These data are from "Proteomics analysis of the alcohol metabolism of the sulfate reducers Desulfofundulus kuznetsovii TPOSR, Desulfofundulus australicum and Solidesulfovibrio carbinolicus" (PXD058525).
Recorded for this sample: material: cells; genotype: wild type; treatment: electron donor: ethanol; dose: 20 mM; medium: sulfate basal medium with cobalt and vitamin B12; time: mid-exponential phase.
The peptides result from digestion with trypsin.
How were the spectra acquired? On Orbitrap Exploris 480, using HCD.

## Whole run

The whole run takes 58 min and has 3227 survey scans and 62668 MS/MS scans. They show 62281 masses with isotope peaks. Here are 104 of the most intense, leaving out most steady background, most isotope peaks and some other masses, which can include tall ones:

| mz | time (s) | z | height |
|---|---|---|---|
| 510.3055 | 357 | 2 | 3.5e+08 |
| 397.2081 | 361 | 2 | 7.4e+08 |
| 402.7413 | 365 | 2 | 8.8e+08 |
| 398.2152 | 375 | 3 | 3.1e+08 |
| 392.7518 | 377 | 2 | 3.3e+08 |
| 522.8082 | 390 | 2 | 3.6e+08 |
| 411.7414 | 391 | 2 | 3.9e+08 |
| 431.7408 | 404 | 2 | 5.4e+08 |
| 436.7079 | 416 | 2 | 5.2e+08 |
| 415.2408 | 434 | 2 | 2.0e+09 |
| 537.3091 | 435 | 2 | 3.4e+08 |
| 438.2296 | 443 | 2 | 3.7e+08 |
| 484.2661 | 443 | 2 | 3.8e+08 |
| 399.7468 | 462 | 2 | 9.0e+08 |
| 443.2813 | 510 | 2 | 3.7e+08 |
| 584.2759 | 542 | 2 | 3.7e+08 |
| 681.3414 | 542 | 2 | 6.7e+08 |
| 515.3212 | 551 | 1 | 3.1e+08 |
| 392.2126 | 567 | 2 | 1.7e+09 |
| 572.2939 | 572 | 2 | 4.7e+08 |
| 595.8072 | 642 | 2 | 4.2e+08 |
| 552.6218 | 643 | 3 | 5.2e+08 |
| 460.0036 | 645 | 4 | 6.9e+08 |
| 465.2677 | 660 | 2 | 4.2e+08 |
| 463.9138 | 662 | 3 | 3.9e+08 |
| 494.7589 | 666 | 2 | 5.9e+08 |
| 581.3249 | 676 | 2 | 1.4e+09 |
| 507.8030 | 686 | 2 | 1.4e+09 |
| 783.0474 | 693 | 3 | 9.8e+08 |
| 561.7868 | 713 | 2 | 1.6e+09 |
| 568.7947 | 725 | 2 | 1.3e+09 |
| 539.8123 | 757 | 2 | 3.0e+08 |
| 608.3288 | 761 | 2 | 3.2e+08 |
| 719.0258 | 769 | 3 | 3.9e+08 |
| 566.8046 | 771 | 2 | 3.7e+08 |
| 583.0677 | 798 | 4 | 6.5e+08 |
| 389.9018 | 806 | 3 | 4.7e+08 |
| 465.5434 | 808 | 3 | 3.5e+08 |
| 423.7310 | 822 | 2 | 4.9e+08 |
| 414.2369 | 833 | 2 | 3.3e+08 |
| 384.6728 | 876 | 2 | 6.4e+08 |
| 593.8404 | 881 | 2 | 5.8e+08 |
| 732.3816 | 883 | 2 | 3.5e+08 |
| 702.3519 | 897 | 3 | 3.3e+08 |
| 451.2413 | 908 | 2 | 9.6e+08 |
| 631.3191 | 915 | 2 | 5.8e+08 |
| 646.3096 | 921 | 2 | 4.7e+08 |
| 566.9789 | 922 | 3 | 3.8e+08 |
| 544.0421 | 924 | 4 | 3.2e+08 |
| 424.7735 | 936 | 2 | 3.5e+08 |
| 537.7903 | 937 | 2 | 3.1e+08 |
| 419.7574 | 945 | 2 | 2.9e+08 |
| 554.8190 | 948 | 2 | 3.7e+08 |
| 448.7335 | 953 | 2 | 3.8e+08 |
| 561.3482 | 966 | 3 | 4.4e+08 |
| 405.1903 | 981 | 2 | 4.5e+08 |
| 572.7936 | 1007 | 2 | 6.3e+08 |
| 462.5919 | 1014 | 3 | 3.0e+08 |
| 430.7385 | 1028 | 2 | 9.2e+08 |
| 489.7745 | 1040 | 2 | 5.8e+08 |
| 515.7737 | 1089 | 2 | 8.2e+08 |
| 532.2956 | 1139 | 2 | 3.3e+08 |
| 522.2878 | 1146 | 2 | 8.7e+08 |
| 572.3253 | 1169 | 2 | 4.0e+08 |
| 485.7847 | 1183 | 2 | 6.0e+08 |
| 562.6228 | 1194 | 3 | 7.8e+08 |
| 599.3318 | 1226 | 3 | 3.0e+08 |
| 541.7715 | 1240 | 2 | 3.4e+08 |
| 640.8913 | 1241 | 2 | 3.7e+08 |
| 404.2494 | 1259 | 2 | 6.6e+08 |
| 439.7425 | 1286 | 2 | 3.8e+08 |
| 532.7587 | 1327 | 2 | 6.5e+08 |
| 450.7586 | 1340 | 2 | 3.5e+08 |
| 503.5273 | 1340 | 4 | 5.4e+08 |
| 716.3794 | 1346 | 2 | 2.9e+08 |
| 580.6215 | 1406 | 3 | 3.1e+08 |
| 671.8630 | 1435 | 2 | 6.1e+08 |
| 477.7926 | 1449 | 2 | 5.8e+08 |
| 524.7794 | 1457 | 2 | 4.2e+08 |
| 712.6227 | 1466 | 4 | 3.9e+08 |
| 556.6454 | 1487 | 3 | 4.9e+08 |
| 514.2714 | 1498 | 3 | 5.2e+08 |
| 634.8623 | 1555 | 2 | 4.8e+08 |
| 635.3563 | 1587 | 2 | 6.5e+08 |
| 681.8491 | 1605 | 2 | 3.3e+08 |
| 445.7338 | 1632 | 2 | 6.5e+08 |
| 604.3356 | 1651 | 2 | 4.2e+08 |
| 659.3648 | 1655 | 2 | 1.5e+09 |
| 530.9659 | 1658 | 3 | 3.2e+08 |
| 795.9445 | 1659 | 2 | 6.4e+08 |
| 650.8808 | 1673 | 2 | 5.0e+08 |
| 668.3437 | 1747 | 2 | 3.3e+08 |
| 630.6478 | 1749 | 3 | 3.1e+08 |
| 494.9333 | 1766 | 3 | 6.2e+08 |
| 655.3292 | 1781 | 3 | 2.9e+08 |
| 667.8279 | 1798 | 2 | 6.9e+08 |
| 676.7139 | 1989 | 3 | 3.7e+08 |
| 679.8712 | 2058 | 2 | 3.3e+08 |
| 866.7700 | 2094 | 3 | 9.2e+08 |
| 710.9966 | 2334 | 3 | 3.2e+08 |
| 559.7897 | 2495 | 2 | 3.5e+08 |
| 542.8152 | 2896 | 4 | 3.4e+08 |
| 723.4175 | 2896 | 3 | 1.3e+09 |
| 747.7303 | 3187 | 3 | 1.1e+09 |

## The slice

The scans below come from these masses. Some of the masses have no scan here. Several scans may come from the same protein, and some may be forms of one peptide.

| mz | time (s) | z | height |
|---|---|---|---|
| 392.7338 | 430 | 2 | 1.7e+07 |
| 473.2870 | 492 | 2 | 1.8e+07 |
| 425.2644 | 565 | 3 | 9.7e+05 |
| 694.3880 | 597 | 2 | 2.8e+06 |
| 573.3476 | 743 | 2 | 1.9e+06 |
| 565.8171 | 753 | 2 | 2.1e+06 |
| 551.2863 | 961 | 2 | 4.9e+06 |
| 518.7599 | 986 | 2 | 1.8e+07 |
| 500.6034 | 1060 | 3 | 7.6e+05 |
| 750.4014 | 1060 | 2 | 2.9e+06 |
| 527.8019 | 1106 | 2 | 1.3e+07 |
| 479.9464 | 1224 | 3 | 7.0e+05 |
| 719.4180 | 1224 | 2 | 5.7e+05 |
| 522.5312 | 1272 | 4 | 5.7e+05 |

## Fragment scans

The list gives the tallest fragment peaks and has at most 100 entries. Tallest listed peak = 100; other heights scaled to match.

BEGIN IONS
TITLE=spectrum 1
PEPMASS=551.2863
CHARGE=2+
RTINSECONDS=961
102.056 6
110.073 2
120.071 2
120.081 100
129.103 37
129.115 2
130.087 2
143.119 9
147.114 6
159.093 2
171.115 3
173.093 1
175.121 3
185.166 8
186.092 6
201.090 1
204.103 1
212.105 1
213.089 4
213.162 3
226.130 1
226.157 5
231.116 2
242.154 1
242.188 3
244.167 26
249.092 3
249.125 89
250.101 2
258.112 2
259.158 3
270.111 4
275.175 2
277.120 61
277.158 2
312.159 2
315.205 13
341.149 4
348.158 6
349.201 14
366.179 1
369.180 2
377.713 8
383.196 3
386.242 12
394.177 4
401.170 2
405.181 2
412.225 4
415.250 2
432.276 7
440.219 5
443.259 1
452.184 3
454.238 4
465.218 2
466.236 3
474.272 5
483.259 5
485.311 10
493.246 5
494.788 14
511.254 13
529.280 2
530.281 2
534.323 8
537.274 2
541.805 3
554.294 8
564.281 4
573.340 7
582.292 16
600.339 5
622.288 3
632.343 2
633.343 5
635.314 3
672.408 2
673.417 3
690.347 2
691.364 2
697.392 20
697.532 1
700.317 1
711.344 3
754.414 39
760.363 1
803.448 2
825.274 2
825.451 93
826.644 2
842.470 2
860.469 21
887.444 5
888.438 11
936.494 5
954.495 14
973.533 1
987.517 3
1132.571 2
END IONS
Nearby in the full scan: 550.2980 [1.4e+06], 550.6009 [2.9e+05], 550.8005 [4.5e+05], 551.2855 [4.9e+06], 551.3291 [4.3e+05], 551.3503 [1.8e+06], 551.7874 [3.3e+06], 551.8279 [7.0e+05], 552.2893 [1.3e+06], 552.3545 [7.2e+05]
Sequences that fit:
1. FEAGPDVAAPK [0.99]
Protein: Valine--tRNA ligase (valS, A0A4P6HFE9, Solidesulfovibrio carbinolicus)
Assignments: immonium F at 120.081, y9 at 825.451, a2 at 249.125, b2 at 277.120, y8 at 754.414, y1-18 at 129.103, y2 at 244.167, y7 at 697.392, y10 at 954.495, y7^2 at 349.201, y3 at 315.205, y4 at 386.242, y5 at 485.311, int(VA-28) at 143.119, y8^2 at 377.713, b3 at 348.158, immonium E at 102.056, y1 at 147.114, y2-18 at 226.157, y6 at 600.339, int(GPD) at 270.111, int(AGPD) at 341.149, int(PD) at 213.089, int(VA) at 171.115, int(PDVA) at 383.196, int(PDV) at 312.159, int(GPDV) at 369.180, y1-17 at 130.087, b4 at 405.181, int(EAG) at 258.112, int(EA) at 201.090, int(VAA) at 242.154, int(EA-28) at 173.093

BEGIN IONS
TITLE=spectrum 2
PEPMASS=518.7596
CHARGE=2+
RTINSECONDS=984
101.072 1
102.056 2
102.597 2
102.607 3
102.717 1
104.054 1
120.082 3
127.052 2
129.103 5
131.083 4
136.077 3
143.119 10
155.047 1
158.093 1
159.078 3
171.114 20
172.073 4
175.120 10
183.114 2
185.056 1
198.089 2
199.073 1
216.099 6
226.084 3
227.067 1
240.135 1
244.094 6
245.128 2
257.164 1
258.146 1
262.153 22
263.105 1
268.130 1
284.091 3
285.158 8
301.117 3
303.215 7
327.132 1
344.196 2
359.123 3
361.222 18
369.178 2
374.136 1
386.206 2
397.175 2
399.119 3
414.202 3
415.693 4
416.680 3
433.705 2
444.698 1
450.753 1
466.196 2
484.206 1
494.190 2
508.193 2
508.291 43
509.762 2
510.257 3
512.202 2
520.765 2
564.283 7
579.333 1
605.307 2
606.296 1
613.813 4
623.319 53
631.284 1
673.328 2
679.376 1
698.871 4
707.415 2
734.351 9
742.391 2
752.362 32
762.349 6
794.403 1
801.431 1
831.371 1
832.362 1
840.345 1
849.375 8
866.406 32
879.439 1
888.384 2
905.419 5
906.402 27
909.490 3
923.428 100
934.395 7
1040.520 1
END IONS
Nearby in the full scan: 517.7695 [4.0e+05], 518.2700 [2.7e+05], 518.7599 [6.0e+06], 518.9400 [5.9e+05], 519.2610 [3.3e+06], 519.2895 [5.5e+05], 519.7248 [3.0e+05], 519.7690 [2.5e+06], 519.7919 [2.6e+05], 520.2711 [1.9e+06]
Sequences that fit:
1. LGNEDFVSR [0.99]
Protein: Valine--tRNA ligase (valS, A0A4P6HFE9, Solidesulfovibrio carbinolicus)
Assignments: y8 at 923.428, y5 at 623.319, y4 at 508.291, y7 at 866.406, y6 at 752.362, y8-17 at 906.402, y2 at 262.153, b2 at 171.114, y3 at 361.222, y1 at 175.120, a2 at 143.119, y6-18 at 734.351, b3 at 285.158, y7-17 at 849.375, int(NE) at 244.094, int(NE-28) at 216.099, y8-18 at 905.419, int(GN) at 172.073, int(NE-18) at 226.084, b4 at 414.202, int(GNE) at 301.117, immonium F at 120.082, int(NED) at 359.123, a4 at 386.206, b5-17 at 512.202, y2-17 at 245.128, immonium E at 102.056, y3-17 at 344.196, b4-17 at 397.175, y7^2 at 433.705, y5-18 at 605.307, a3 at 257.164, y1-17 at 158.093, y5-17 at 606.296, b3-17 at 268.130, int(DF) at 263.105

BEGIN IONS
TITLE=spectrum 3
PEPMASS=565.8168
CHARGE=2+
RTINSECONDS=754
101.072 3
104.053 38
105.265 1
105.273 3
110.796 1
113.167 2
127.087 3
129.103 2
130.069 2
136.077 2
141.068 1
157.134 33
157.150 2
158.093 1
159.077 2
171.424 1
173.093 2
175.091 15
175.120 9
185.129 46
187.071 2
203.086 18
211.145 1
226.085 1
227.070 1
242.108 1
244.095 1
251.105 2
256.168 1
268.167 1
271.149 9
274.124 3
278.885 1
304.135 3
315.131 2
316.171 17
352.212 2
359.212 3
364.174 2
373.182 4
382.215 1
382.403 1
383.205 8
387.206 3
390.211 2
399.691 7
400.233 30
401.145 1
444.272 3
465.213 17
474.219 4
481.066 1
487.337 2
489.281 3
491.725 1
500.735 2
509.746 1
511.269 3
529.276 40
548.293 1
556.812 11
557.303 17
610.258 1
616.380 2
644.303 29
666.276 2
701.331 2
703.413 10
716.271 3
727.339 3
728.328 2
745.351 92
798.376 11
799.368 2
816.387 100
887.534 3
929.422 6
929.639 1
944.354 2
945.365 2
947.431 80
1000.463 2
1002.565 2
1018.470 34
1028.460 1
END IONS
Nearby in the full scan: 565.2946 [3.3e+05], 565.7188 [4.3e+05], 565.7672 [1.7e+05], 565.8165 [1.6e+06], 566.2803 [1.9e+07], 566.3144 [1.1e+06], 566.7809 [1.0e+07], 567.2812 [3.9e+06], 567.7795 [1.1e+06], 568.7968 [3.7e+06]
Sequences that fit:
1. QDALSEKLAR [0.90]
Protein: Valine--tRNA ligase (valS, A0A4P6HFE9, Solidesulfovibrio carbinolicus)
Assignments: precursor-17^2 at 557.303, precursor-18^2 at 556.812, y6 at 703.413, y1 at 175.120, y8^2 at 444.272, y8 at 887.534, a1 at 101.072, b3 at 315.131, y4 at 487.337, y6^2 at 352.212, y5 at 616.380, y9 at 1002.565, b2-18 at 226.085, b2 at 244.095, y1-17 at 158.093, b2-17 at 227.070
Probable co-eluting peptide: LAMATDEPQR, charge 2, m/z 566.28; its peaks: b2 at 185.129, b3 at 316.171, b4 at 387.206, y3 at 400.233, y4 at 529.276, y5 at 644.303, y6 at 745.351, y7 at 816.387, y8 at 947.431, y9 at 1018.470

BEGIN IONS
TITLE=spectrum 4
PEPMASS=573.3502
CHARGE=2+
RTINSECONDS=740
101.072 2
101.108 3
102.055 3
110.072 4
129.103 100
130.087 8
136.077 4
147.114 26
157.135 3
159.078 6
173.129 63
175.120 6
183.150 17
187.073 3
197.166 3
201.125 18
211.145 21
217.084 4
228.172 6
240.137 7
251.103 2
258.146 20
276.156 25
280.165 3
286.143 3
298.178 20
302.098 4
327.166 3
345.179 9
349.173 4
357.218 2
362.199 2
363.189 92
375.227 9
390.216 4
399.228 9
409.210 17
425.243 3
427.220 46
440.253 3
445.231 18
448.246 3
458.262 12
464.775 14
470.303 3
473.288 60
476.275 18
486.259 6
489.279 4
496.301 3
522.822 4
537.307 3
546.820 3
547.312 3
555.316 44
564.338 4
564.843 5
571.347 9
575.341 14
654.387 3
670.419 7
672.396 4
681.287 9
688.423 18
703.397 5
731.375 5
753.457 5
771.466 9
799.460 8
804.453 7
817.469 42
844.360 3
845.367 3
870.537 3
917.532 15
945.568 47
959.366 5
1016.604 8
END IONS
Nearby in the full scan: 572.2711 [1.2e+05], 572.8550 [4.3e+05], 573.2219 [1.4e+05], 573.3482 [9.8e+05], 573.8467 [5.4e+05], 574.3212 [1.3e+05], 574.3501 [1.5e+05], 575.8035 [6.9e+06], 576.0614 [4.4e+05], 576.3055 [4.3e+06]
Sequences that fit:
1. TVKELTVVEK [0.90]
Protein: Valine--tRNA ligase (valS, A0A4P6HFE9, Solidesulfovibrio carbinolicus)
Assignments: y1-18 at 129.103, a2 at 173.129, y8^2 at 473.288, y8 at 945.568, y7 at 817.469, y1 at 147.114, y2 at 276.156, y2-18 at 258.146, y6 at 688.423, b2 at 201.125, y8-17^2 at 464.775, y5 at 575.341, b4 at 458.262, b5 at 571.347, y3 at 375.227, b7 at 771.466, y1-17 at 130.087, y7-18 at 799.460, y6-18 at 670.419, int(VK) at 228.172, precursor-18^2 M+1 at 564.843, b7-18 at 753.457, y9^2 at 522.822, precursor-18^2 at 564.338, b6 at 672.396, immonium E at 102.055, b4-18 at 440.253, b8 at 870.537, immonium K at 101.108, b6-18 at 654.387, int(VKEL) at 470.303, y3-18 at 357.218

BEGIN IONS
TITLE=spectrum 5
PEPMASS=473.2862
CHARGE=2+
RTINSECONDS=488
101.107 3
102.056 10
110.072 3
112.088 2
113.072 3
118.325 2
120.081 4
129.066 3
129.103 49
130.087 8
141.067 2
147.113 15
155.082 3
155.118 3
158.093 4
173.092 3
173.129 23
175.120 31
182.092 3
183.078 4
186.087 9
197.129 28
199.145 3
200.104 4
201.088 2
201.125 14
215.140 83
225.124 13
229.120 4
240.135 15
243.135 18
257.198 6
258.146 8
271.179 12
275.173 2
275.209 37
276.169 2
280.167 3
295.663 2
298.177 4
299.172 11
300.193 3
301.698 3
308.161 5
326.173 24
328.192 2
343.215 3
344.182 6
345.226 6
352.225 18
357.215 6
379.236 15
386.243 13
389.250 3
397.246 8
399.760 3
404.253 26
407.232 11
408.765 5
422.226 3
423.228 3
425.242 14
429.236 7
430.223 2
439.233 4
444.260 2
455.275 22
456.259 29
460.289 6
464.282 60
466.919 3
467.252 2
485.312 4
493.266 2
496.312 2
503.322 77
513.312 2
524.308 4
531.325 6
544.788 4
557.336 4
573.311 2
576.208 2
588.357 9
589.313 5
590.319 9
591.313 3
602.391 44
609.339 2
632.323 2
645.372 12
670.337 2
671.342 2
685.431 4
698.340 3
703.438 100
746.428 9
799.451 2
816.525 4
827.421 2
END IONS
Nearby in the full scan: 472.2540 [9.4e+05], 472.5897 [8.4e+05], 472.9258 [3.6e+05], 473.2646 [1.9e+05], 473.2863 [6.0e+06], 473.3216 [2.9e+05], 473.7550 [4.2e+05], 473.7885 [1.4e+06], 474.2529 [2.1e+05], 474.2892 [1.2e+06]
Sequences that fit:
1. ELTVVEKK [0.99]
Protein: Valine--tRNA ligase (valS, A0A4P6HFE9, Solidesulfovibrio carbinolicus)
Assignments: y6 at 703.438, a2 at 215.140, y4 at 503.322, precursor-18^2 at 464.282, y1-18 at 129.103, y5 at 602.391, y2 at 275.209, y3 at 404.253, b3-18 at 326.173, int(TV-28) at 173.129, b2 at 243.135, y6^2 at 352.225, y1 at 147.113, int(EK-18) at 240.135, b4-18 at 425.242, int(TV) at 201.125, y3-18 at 386.243, b2-18 at 225.124, a1 at 102.056, y1-17 at 130.087, int(EK) at 258.146, int(TVVE) at 429.236, y2-18 at 257.198, int(VEK) at 357.215, b3 at 344.182, y7^2 at 408.765, int(VE) at 229.120, y4-18 at 485.312, b5-18 at 524.308, y6-18 at 685.431, y7 at 816.525, int(VV) at 199.145, int(TVV) at 300.193, y5^2 at 301.698, y7-18^2 at 399.760, y6-18^2 at 343.215, immonium K at 101.107
Probable co-eluting peptide: EATGGAALTR, charge 2, m/z 473.76; its peaks: y1 at 175.120, b2 at 201.088, y2 at 276.169, y3 at 389.250, y4 at 460.289, y5 at 531.325, y7 at 645.372, b8 at 671.342

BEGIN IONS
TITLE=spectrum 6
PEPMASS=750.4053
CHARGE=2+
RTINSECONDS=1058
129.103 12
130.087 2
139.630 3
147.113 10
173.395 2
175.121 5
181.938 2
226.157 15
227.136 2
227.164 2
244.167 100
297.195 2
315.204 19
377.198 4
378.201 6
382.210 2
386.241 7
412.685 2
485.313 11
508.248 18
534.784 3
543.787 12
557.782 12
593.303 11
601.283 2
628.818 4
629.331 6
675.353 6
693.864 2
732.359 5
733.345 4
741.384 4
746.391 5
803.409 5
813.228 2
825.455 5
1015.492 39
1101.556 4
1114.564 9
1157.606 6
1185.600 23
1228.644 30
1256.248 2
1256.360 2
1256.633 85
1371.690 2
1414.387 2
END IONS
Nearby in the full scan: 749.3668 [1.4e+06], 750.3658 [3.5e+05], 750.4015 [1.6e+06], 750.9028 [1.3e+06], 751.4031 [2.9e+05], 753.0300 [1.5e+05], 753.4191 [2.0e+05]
Relative to scan 1, this peptide measures about 398.24 Da heavier. Shared peaks include scan 1's y1, y2, y3, y4, y5 and y9. Shifted by that mass: that scan's b2 to 675.353 (b5 here), b3 to 746.391 (b6 here), b4 to 803.409 (b7 here).
Sequences that fit:
1. LERFEAGPDVAAPK [0.90]
Protein: Valine--tRNA ligase (valS, A0A4P6HFE9, Solidesulfovibrio carbinolicus)
Assignments: y2 at 244.167, b12 at 1256.633, b9 at 1015.492, a12 at 1228.644, b11 at 1185.600, y3 at 315.204, b9^2 at 508.248, y2-18 at 226.157, b10^2 at 557.782, y1-18 at 129.103, y5 at 485.313, b11^2 at 593.303, y1 at 147.113, b10 at 1114.564, y4 at 386.241, y12^2 at 629.331, b5 at 675.353, a11 at 1157.606, b7 at 803.409, b6 at 746.391, y9 at 825.455, y11 at 1101.556, precursor-18^2 at 741.384, b12^2 at 628.818, y1-17 at 130.087, y2-17 at 227.136, b3-17 at 382.210, y13^2 at 693.864, y3-18 at 297.195

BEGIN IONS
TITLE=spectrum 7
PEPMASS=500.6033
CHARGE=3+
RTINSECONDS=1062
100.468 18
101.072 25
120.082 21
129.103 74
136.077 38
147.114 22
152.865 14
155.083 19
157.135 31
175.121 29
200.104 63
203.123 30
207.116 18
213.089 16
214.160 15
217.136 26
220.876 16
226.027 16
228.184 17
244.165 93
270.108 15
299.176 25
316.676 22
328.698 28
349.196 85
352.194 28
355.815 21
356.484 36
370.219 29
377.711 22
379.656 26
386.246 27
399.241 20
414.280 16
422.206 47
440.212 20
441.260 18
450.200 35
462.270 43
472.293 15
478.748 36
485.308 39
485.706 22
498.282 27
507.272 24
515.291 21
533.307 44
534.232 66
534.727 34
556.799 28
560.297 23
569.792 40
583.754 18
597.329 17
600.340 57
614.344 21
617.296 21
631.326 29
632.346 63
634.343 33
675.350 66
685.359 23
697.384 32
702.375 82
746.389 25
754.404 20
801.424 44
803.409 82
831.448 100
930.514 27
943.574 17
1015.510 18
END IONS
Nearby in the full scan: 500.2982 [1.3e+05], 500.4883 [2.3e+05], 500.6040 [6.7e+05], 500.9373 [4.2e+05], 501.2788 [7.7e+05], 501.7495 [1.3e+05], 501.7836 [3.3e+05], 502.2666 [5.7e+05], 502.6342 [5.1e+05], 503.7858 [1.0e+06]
The same neutral mass as scan 6, in a different charge state and at about the same time. Recurring here: that scan's b5, b6, b7, b9, y1, y2, y4 and y5.
Sequences that fit:
1. LERFEAGPDVAAPK [0.99]
Protein: Valine--tRNA ligase (valS, A0A4P6HFE9, Solidesulfovibrio carbinolicus)
Assignments: y2 at 244.165, y7^2 at 349.196, b7 at 803.409, y1-18 at 129.103, b5 at 675.350, y6 at 600.340, y5 at 485.308, y7 at 697.384, y4 at 386.246, b6 at 746.389, y1 at 147.114, y8^2 at 377.711, immonium F at 120.082, y8 at 754.404, b3 at 399.241, b9 at 1015.510, int(GPD) at 270.108

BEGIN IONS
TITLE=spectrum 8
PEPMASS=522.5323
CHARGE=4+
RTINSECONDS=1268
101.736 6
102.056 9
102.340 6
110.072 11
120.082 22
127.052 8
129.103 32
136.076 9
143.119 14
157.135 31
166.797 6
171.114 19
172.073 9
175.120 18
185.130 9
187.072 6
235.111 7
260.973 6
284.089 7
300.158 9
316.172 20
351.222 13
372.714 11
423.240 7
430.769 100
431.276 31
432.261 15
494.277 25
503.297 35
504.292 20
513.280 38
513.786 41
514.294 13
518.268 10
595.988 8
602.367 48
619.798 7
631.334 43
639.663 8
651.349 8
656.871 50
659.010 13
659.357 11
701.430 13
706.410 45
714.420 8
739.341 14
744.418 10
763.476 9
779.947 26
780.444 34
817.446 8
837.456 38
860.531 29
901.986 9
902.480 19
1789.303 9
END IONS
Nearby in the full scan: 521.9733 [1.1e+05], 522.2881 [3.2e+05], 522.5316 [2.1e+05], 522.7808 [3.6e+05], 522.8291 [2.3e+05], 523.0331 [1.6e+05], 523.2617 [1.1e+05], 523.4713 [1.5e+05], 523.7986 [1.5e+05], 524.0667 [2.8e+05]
Sequences that fit:
1. LGNEDFVSRAPAEVVAKER [0.99]
Protein: Valine--tRNA ligase (valS, A0A4P6HFE9, Solidesulfovibrio carbinolicus)
Assignments: y12^2 at 656.871, y5 at 602.367, y13^2 at 706.410, y15^2 at 837.456, y4 at 503.297, y14^2 M+1 at 780.444, y14^2 at 779.947, immonium F at 120.082, y16^2 M+1 at 902.480, b2 at 171.114, y1 at 175.120, y3 at 432.261, a2 at 143.119, y6^2 at 351.222, y6 at 701.430, precursor-17^4 at 518.268, int(AEV) at 300.158, y16^2 at 901.986, immonium E at 102.056, y17^3 at 639.663

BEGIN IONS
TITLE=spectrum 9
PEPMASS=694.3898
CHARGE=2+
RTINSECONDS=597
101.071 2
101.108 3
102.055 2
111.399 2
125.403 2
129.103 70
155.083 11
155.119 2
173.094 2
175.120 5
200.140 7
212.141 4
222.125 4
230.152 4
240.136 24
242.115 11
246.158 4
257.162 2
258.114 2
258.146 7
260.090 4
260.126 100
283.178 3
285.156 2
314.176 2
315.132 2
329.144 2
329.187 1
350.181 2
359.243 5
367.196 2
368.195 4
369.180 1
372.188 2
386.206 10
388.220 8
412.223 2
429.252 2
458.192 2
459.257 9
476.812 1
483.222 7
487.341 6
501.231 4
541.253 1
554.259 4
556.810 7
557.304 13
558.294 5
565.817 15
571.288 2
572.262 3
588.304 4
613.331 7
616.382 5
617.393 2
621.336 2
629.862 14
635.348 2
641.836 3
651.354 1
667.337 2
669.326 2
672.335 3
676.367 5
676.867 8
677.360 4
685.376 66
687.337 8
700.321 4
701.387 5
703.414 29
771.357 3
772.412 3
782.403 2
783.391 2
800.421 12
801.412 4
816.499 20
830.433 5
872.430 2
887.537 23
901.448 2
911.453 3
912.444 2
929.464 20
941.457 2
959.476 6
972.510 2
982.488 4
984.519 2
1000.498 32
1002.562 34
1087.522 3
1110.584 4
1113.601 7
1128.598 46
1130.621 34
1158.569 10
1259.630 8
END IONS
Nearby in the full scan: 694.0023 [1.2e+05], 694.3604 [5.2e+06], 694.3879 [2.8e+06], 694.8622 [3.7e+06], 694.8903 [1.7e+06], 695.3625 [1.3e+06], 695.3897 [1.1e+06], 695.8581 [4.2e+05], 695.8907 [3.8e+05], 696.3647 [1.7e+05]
Against scan 3, the neutral mass is about 257.15 Da heavier. The peaks in common include scan 3's y1, y4, y5, y6, y8 and y9. Moved by the same mass: scan 3's b2 to 501.231 (b4 here).
Sequences that fit:
1. EKQDALSEKLAR [0.90]
Protein: Valine--tRNA ligase (valS, A0A4P6HFE9, Solidesulfovibrio carbinolicus)
Assignments: precursor-18^2 at 685.376, y9 at 1002.562, y10 at 1130.621, y6 at 703.414, b2-18 at 240.136, y8 at 887.537, y7 at 816.499, y10^2 at 565.817, y11^2 at 629.862, y10-17^2 at 557.304, b3 at 386.206, y10-18^2 at 556.810, y10-17 at 1113.601, b2 at 258.146, b4-18 at 483.222, y4 at 487.341, y3 at 359.243, y5 at 616.382, y1 at 175.120, b3-18 at 368.195, y2 at 246.158, b4 at 501.231, a2 at 230.152, b5-18 at 554.259, immonium K at 101.108, b6-18 at 667.337, immonium Q at 101.071, int(KQD) at 372.188, int(KQ) at 257.162, int(QDA) at 315.132, a1 at 102.055, b3-17 at 369.180
Probable co-eluting peptide: KTAQEELEAKPGS, charge 2, m/z 694.36; its peaks: y3 at 260.126, y4 at 388.220, y5 at 459.257, b5 at 558.294, y6 at 588.304, b6 at 687.337, y7 at 701.387, b7 at 800.421, y8 at 830.433, b8 at 929.464, y9 at 959.476, b9 at 1000.498, b10 at 1128.598, y11 at 1158.569

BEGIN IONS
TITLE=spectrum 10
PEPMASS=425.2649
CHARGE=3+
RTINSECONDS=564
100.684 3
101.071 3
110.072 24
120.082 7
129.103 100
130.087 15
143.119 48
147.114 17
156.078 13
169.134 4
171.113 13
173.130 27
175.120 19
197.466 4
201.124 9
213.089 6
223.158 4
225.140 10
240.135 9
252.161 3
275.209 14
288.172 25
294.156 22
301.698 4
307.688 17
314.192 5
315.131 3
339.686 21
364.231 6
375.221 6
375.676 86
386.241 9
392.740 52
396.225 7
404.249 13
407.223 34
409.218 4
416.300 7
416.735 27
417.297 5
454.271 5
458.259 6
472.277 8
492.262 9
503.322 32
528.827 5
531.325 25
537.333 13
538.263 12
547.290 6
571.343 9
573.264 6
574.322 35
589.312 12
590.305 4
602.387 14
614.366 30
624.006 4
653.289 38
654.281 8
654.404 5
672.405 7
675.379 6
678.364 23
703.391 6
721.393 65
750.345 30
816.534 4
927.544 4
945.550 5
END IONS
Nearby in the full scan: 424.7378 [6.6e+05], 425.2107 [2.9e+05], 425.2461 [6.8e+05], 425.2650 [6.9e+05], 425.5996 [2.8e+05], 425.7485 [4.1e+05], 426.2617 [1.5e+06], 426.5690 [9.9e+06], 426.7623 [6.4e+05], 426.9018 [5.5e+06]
Relative to scan 4, the neutral mass is about 128.09 Da heavier. The peaks in common include that scan's b2, b4, b5, b6 and y1. Moved by the same mass, divided by the ion's charge: scan 4's y2 to 404.249 (y3 here), y3 to 503.322 (y4 here), y7 to 945.550 (y8 here), y8^2 to 537.333 (y9^2 here).
Sequences that fit:
1. TVKELTVVEKK [0.99]
Protein: Valine--tRNA ligase (valS, A0A4P6HFE9, Solidesulfovibrio carbinolicus)
Assignments: y1-18 at 129.103, y4 at 503.322, a2 at 173.130, y1 at 147.114, y1-17 at 130.087, y5 at 602.387, y2 at 275.209, y9^2 at 537.333, y3 at 404.249, b5 at 571.343, b7^2 at 386.241, b2 at 201.124, b6 at 672.405, b4 at 458.259, y8 at 945.550, y9-17^2 at 528.827, y7 at 816.534, y5^2 at 301.698, y8-18 at 927.544, y4^2 at 252.161
Probable co-eluting peptide: VPDEYAR, charge 2, m/z 425.21; its peaks: y1 at 175.120, y3 at 409.218, y4 at 538.263, y5 at 653.289, y6 at 750.345

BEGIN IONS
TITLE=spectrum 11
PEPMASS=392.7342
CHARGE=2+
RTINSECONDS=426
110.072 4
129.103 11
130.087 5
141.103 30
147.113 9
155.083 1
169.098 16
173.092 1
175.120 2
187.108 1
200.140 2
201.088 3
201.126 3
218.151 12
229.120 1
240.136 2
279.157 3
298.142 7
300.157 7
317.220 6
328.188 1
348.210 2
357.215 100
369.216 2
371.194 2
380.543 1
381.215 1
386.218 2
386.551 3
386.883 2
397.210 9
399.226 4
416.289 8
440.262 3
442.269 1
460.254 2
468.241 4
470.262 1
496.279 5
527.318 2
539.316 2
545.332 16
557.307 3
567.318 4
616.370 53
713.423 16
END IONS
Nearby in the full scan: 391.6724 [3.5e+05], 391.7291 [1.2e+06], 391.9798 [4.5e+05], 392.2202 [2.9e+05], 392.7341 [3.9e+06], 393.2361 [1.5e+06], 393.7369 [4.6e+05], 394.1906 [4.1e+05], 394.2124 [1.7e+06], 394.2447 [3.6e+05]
Sequences that fit:
1. APAEVVAK [0.99]
Protein: Valine--tRNA ligase (valS, A0A4P6HFE9, Solidesulfovibrio carbinolicus)
Assignments: y7^2 at 357.215, y6 at 616.370, a2 at 141.103, y5 at 545.332, b2 at 169.098, y7 at 713.423, y2 at 218.151, y1-18 at 129.103, int(PAEV) at 397.210, y1 at 147.113, y4 at 416.289, int(PAE) at 298.142, int(AEV) at 300.157, y3 at 317.220, y1-17 at 130.087, int(PAEVV) at 496.279, int(AEVV) at 399.226, b6 at 567.318, int(AE) at 201.088, y2-17 at 201.126, y5-18 at 527.318, y2-18 at 200.140, b3 at 240.136, y7-18^2 at 348.210, int(EV) at 229.120, int(AE-28) at 173.092, int(EVV) at 328.188

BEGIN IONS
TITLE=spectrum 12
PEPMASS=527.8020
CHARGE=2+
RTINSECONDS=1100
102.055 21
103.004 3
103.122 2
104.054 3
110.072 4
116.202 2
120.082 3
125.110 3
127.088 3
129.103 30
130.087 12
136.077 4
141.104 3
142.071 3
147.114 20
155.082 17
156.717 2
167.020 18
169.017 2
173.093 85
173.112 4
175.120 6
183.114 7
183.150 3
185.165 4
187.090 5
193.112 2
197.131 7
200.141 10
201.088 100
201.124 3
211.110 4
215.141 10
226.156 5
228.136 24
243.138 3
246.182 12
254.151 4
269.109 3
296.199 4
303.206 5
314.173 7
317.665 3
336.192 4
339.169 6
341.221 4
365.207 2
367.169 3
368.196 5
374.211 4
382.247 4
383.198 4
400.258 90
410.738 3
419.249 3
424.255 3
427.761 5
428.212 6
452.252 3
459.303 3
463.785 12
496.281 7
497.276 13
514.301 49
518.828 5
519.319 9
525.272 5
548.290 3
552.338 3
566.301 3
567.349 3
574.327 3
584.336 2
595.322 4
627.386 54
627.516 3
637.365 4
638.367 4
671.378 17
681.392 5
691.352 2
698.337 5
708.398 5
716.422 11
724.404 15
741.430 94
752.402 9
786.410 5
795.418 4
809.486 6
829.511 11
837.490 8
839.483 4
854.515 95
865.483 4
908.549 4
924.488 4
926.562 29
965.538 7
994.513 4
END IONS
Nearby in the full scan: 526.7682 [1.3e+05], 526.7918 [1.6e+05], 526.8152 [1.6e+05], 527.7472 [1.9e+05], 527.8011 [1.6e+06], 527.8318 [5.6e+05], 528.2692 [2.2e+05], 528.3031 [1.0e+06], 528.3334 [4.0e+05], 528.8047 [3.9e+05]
Sequences that fit:
1. AELNINPGVK [0.99]
Protein: Valine--tRNA ligase (valS, A0A4P6HFE9, Solidesulfovibrio carbinolicus)
Assignments: b2 at 201.088, y8 at 854.515, y7 at 741.430, y4 at 400.258, a2 at 173.093, y6 at 627.386, y5 at 514.301, y1-18 at 129.103, int(LN) at 228.136, immonium E at 102.055, y1 at 147.114, int(PG) at 155.082, y7-17 at 724.404, y5-17 at 497.276, y1-17 at 130.087, y2 at 246.182, int(LN-28) at 200.141, b7 at 752.402, y8-17 at 837.490, b3 at 314.173, b4 at 428.212, y8^2 at 427.761, y3 at 303.206, int(NPGV) at 368.196, y4-18 at 382.247, int(PGV) at 254.151, int(LNI) at 341.221, y8-17^2 at 419.249, int(PG-28) at 127.088
Probable co-eluting peptide: KPLVELEVK, charge 2, m/z 527.83; its peaks: b2 at 226.156, b5 at 567.349, y6 at 716.422, b7 at 809.486, y7 at 829.511, b8 at 908.549, y8 at 926.562

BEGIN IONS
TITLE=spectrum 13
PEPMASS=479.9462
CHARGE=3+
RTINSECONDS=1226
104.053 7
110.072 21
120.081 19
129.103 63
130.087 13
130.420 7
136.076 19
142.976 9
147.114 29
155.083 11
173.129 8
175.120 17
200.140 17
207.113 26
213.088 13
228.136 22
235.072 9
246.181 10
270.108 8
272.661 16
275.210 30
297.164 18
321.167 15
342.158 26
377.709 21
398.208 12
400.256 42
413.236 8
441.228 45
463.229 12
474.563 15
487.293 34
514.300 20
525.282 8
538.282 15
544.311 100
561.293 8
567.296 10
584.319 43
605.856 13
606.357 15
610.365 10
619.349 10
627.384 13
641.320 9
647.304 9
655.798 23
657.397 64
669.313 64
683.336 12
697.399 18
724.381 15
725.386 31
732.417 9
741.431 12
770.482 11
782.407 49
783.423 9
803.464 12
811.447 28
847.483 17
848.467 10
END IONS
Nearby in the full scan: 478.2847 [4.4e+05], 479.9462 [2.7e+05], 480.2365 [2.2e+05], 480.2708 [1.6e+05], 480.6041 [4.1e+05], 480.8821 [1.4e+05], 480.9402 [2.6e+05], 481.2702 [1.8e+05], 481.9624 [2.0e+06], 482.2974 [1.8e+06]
Against scan 12, this peptide measures about 383.23 Da heavier. Recurring here: scan 12's y1, y2, y4, y5, y6 and y7. Moved by the same mass: scan 12's b2 to 584.319 (b5 here), b3 to 697.399 (b6 here), b4 to 811.447 (b7 here).
Sequences that fit:
1. NIRAELNINPGVK [0.99]
Protein: Valine--tRNA ligase (valS, A0A4P6HFE9, Solidesulfovibrio carbinolicus)
Assignments: y1-18 at 129.103, b5 at 584.319, y4 at 400.256, y1 at 147.114, b7 at 811.447, b2 at 228.136, y5 at 514.300, b6 at 697.399, a2 at 200.140, y11^2 M+1 at 606.357, y6 at 627.384, y11^2 at 605.856, y1-17 at 130.087, y7 at 741.431, y2 at 246.181, b5-17 at 567.296, y6-17 at 610.365
Probable co-eluting peptide: FGHVPMILGPDKK, charge 3, m/z 480.27; its peaks: y2 at 275.210, b3 at 342.158, b4 at 441.228, y4 at 487.293, b5 at 538.282, y5 at 544.311, y6 at 657.397, y7 at 770.482, b7 at 782.407

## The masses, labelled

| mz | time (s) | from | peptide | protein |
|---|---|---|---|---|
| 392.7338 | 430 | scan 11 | APAEVVAK | valS |
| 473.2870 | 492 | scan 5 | ELTVVEKK | valS |
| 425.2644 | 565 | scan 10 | TVKELTVVEKK | valS |
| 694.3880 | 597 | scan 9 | EKQDALSEKLAR | valS |
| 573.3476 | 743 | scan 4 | TVKELTVVEK | valS |
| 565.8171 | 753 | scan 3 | QDALSEKLAR | valS |
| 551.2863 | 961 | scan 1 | FEAGPDVAAPK | valS |
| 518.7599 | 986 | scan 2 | LGNEDFVSR | valS |
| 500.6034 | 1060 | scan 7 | LERFEAGPDVAAPK | valS |
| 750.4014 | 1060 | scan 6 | LERFEAGPDVAAPK | valS |
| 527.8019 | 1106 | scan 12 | AELNINPGVK | valS |
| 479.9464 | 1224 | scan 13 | NIRAELNINPGVK | valS |
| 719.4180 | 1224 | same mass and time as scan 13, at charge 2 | NIRAELNINPGVK | valS |
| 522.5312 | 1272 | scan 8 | LGNEDFVSRAPAEVVAKER | valS |

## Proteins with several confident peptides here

- Scans 1, 2, 3, 4, 5, 6, 7, 8, 9, 10, 11, 12 and 13: 12 peptides of Valine--tRNA ligase (valS, A0A4P6HFE9, Solidesulfovibrio carbinolicus). These scans cover residues 743-755, 784-797 and 833-874 of its 888 residues.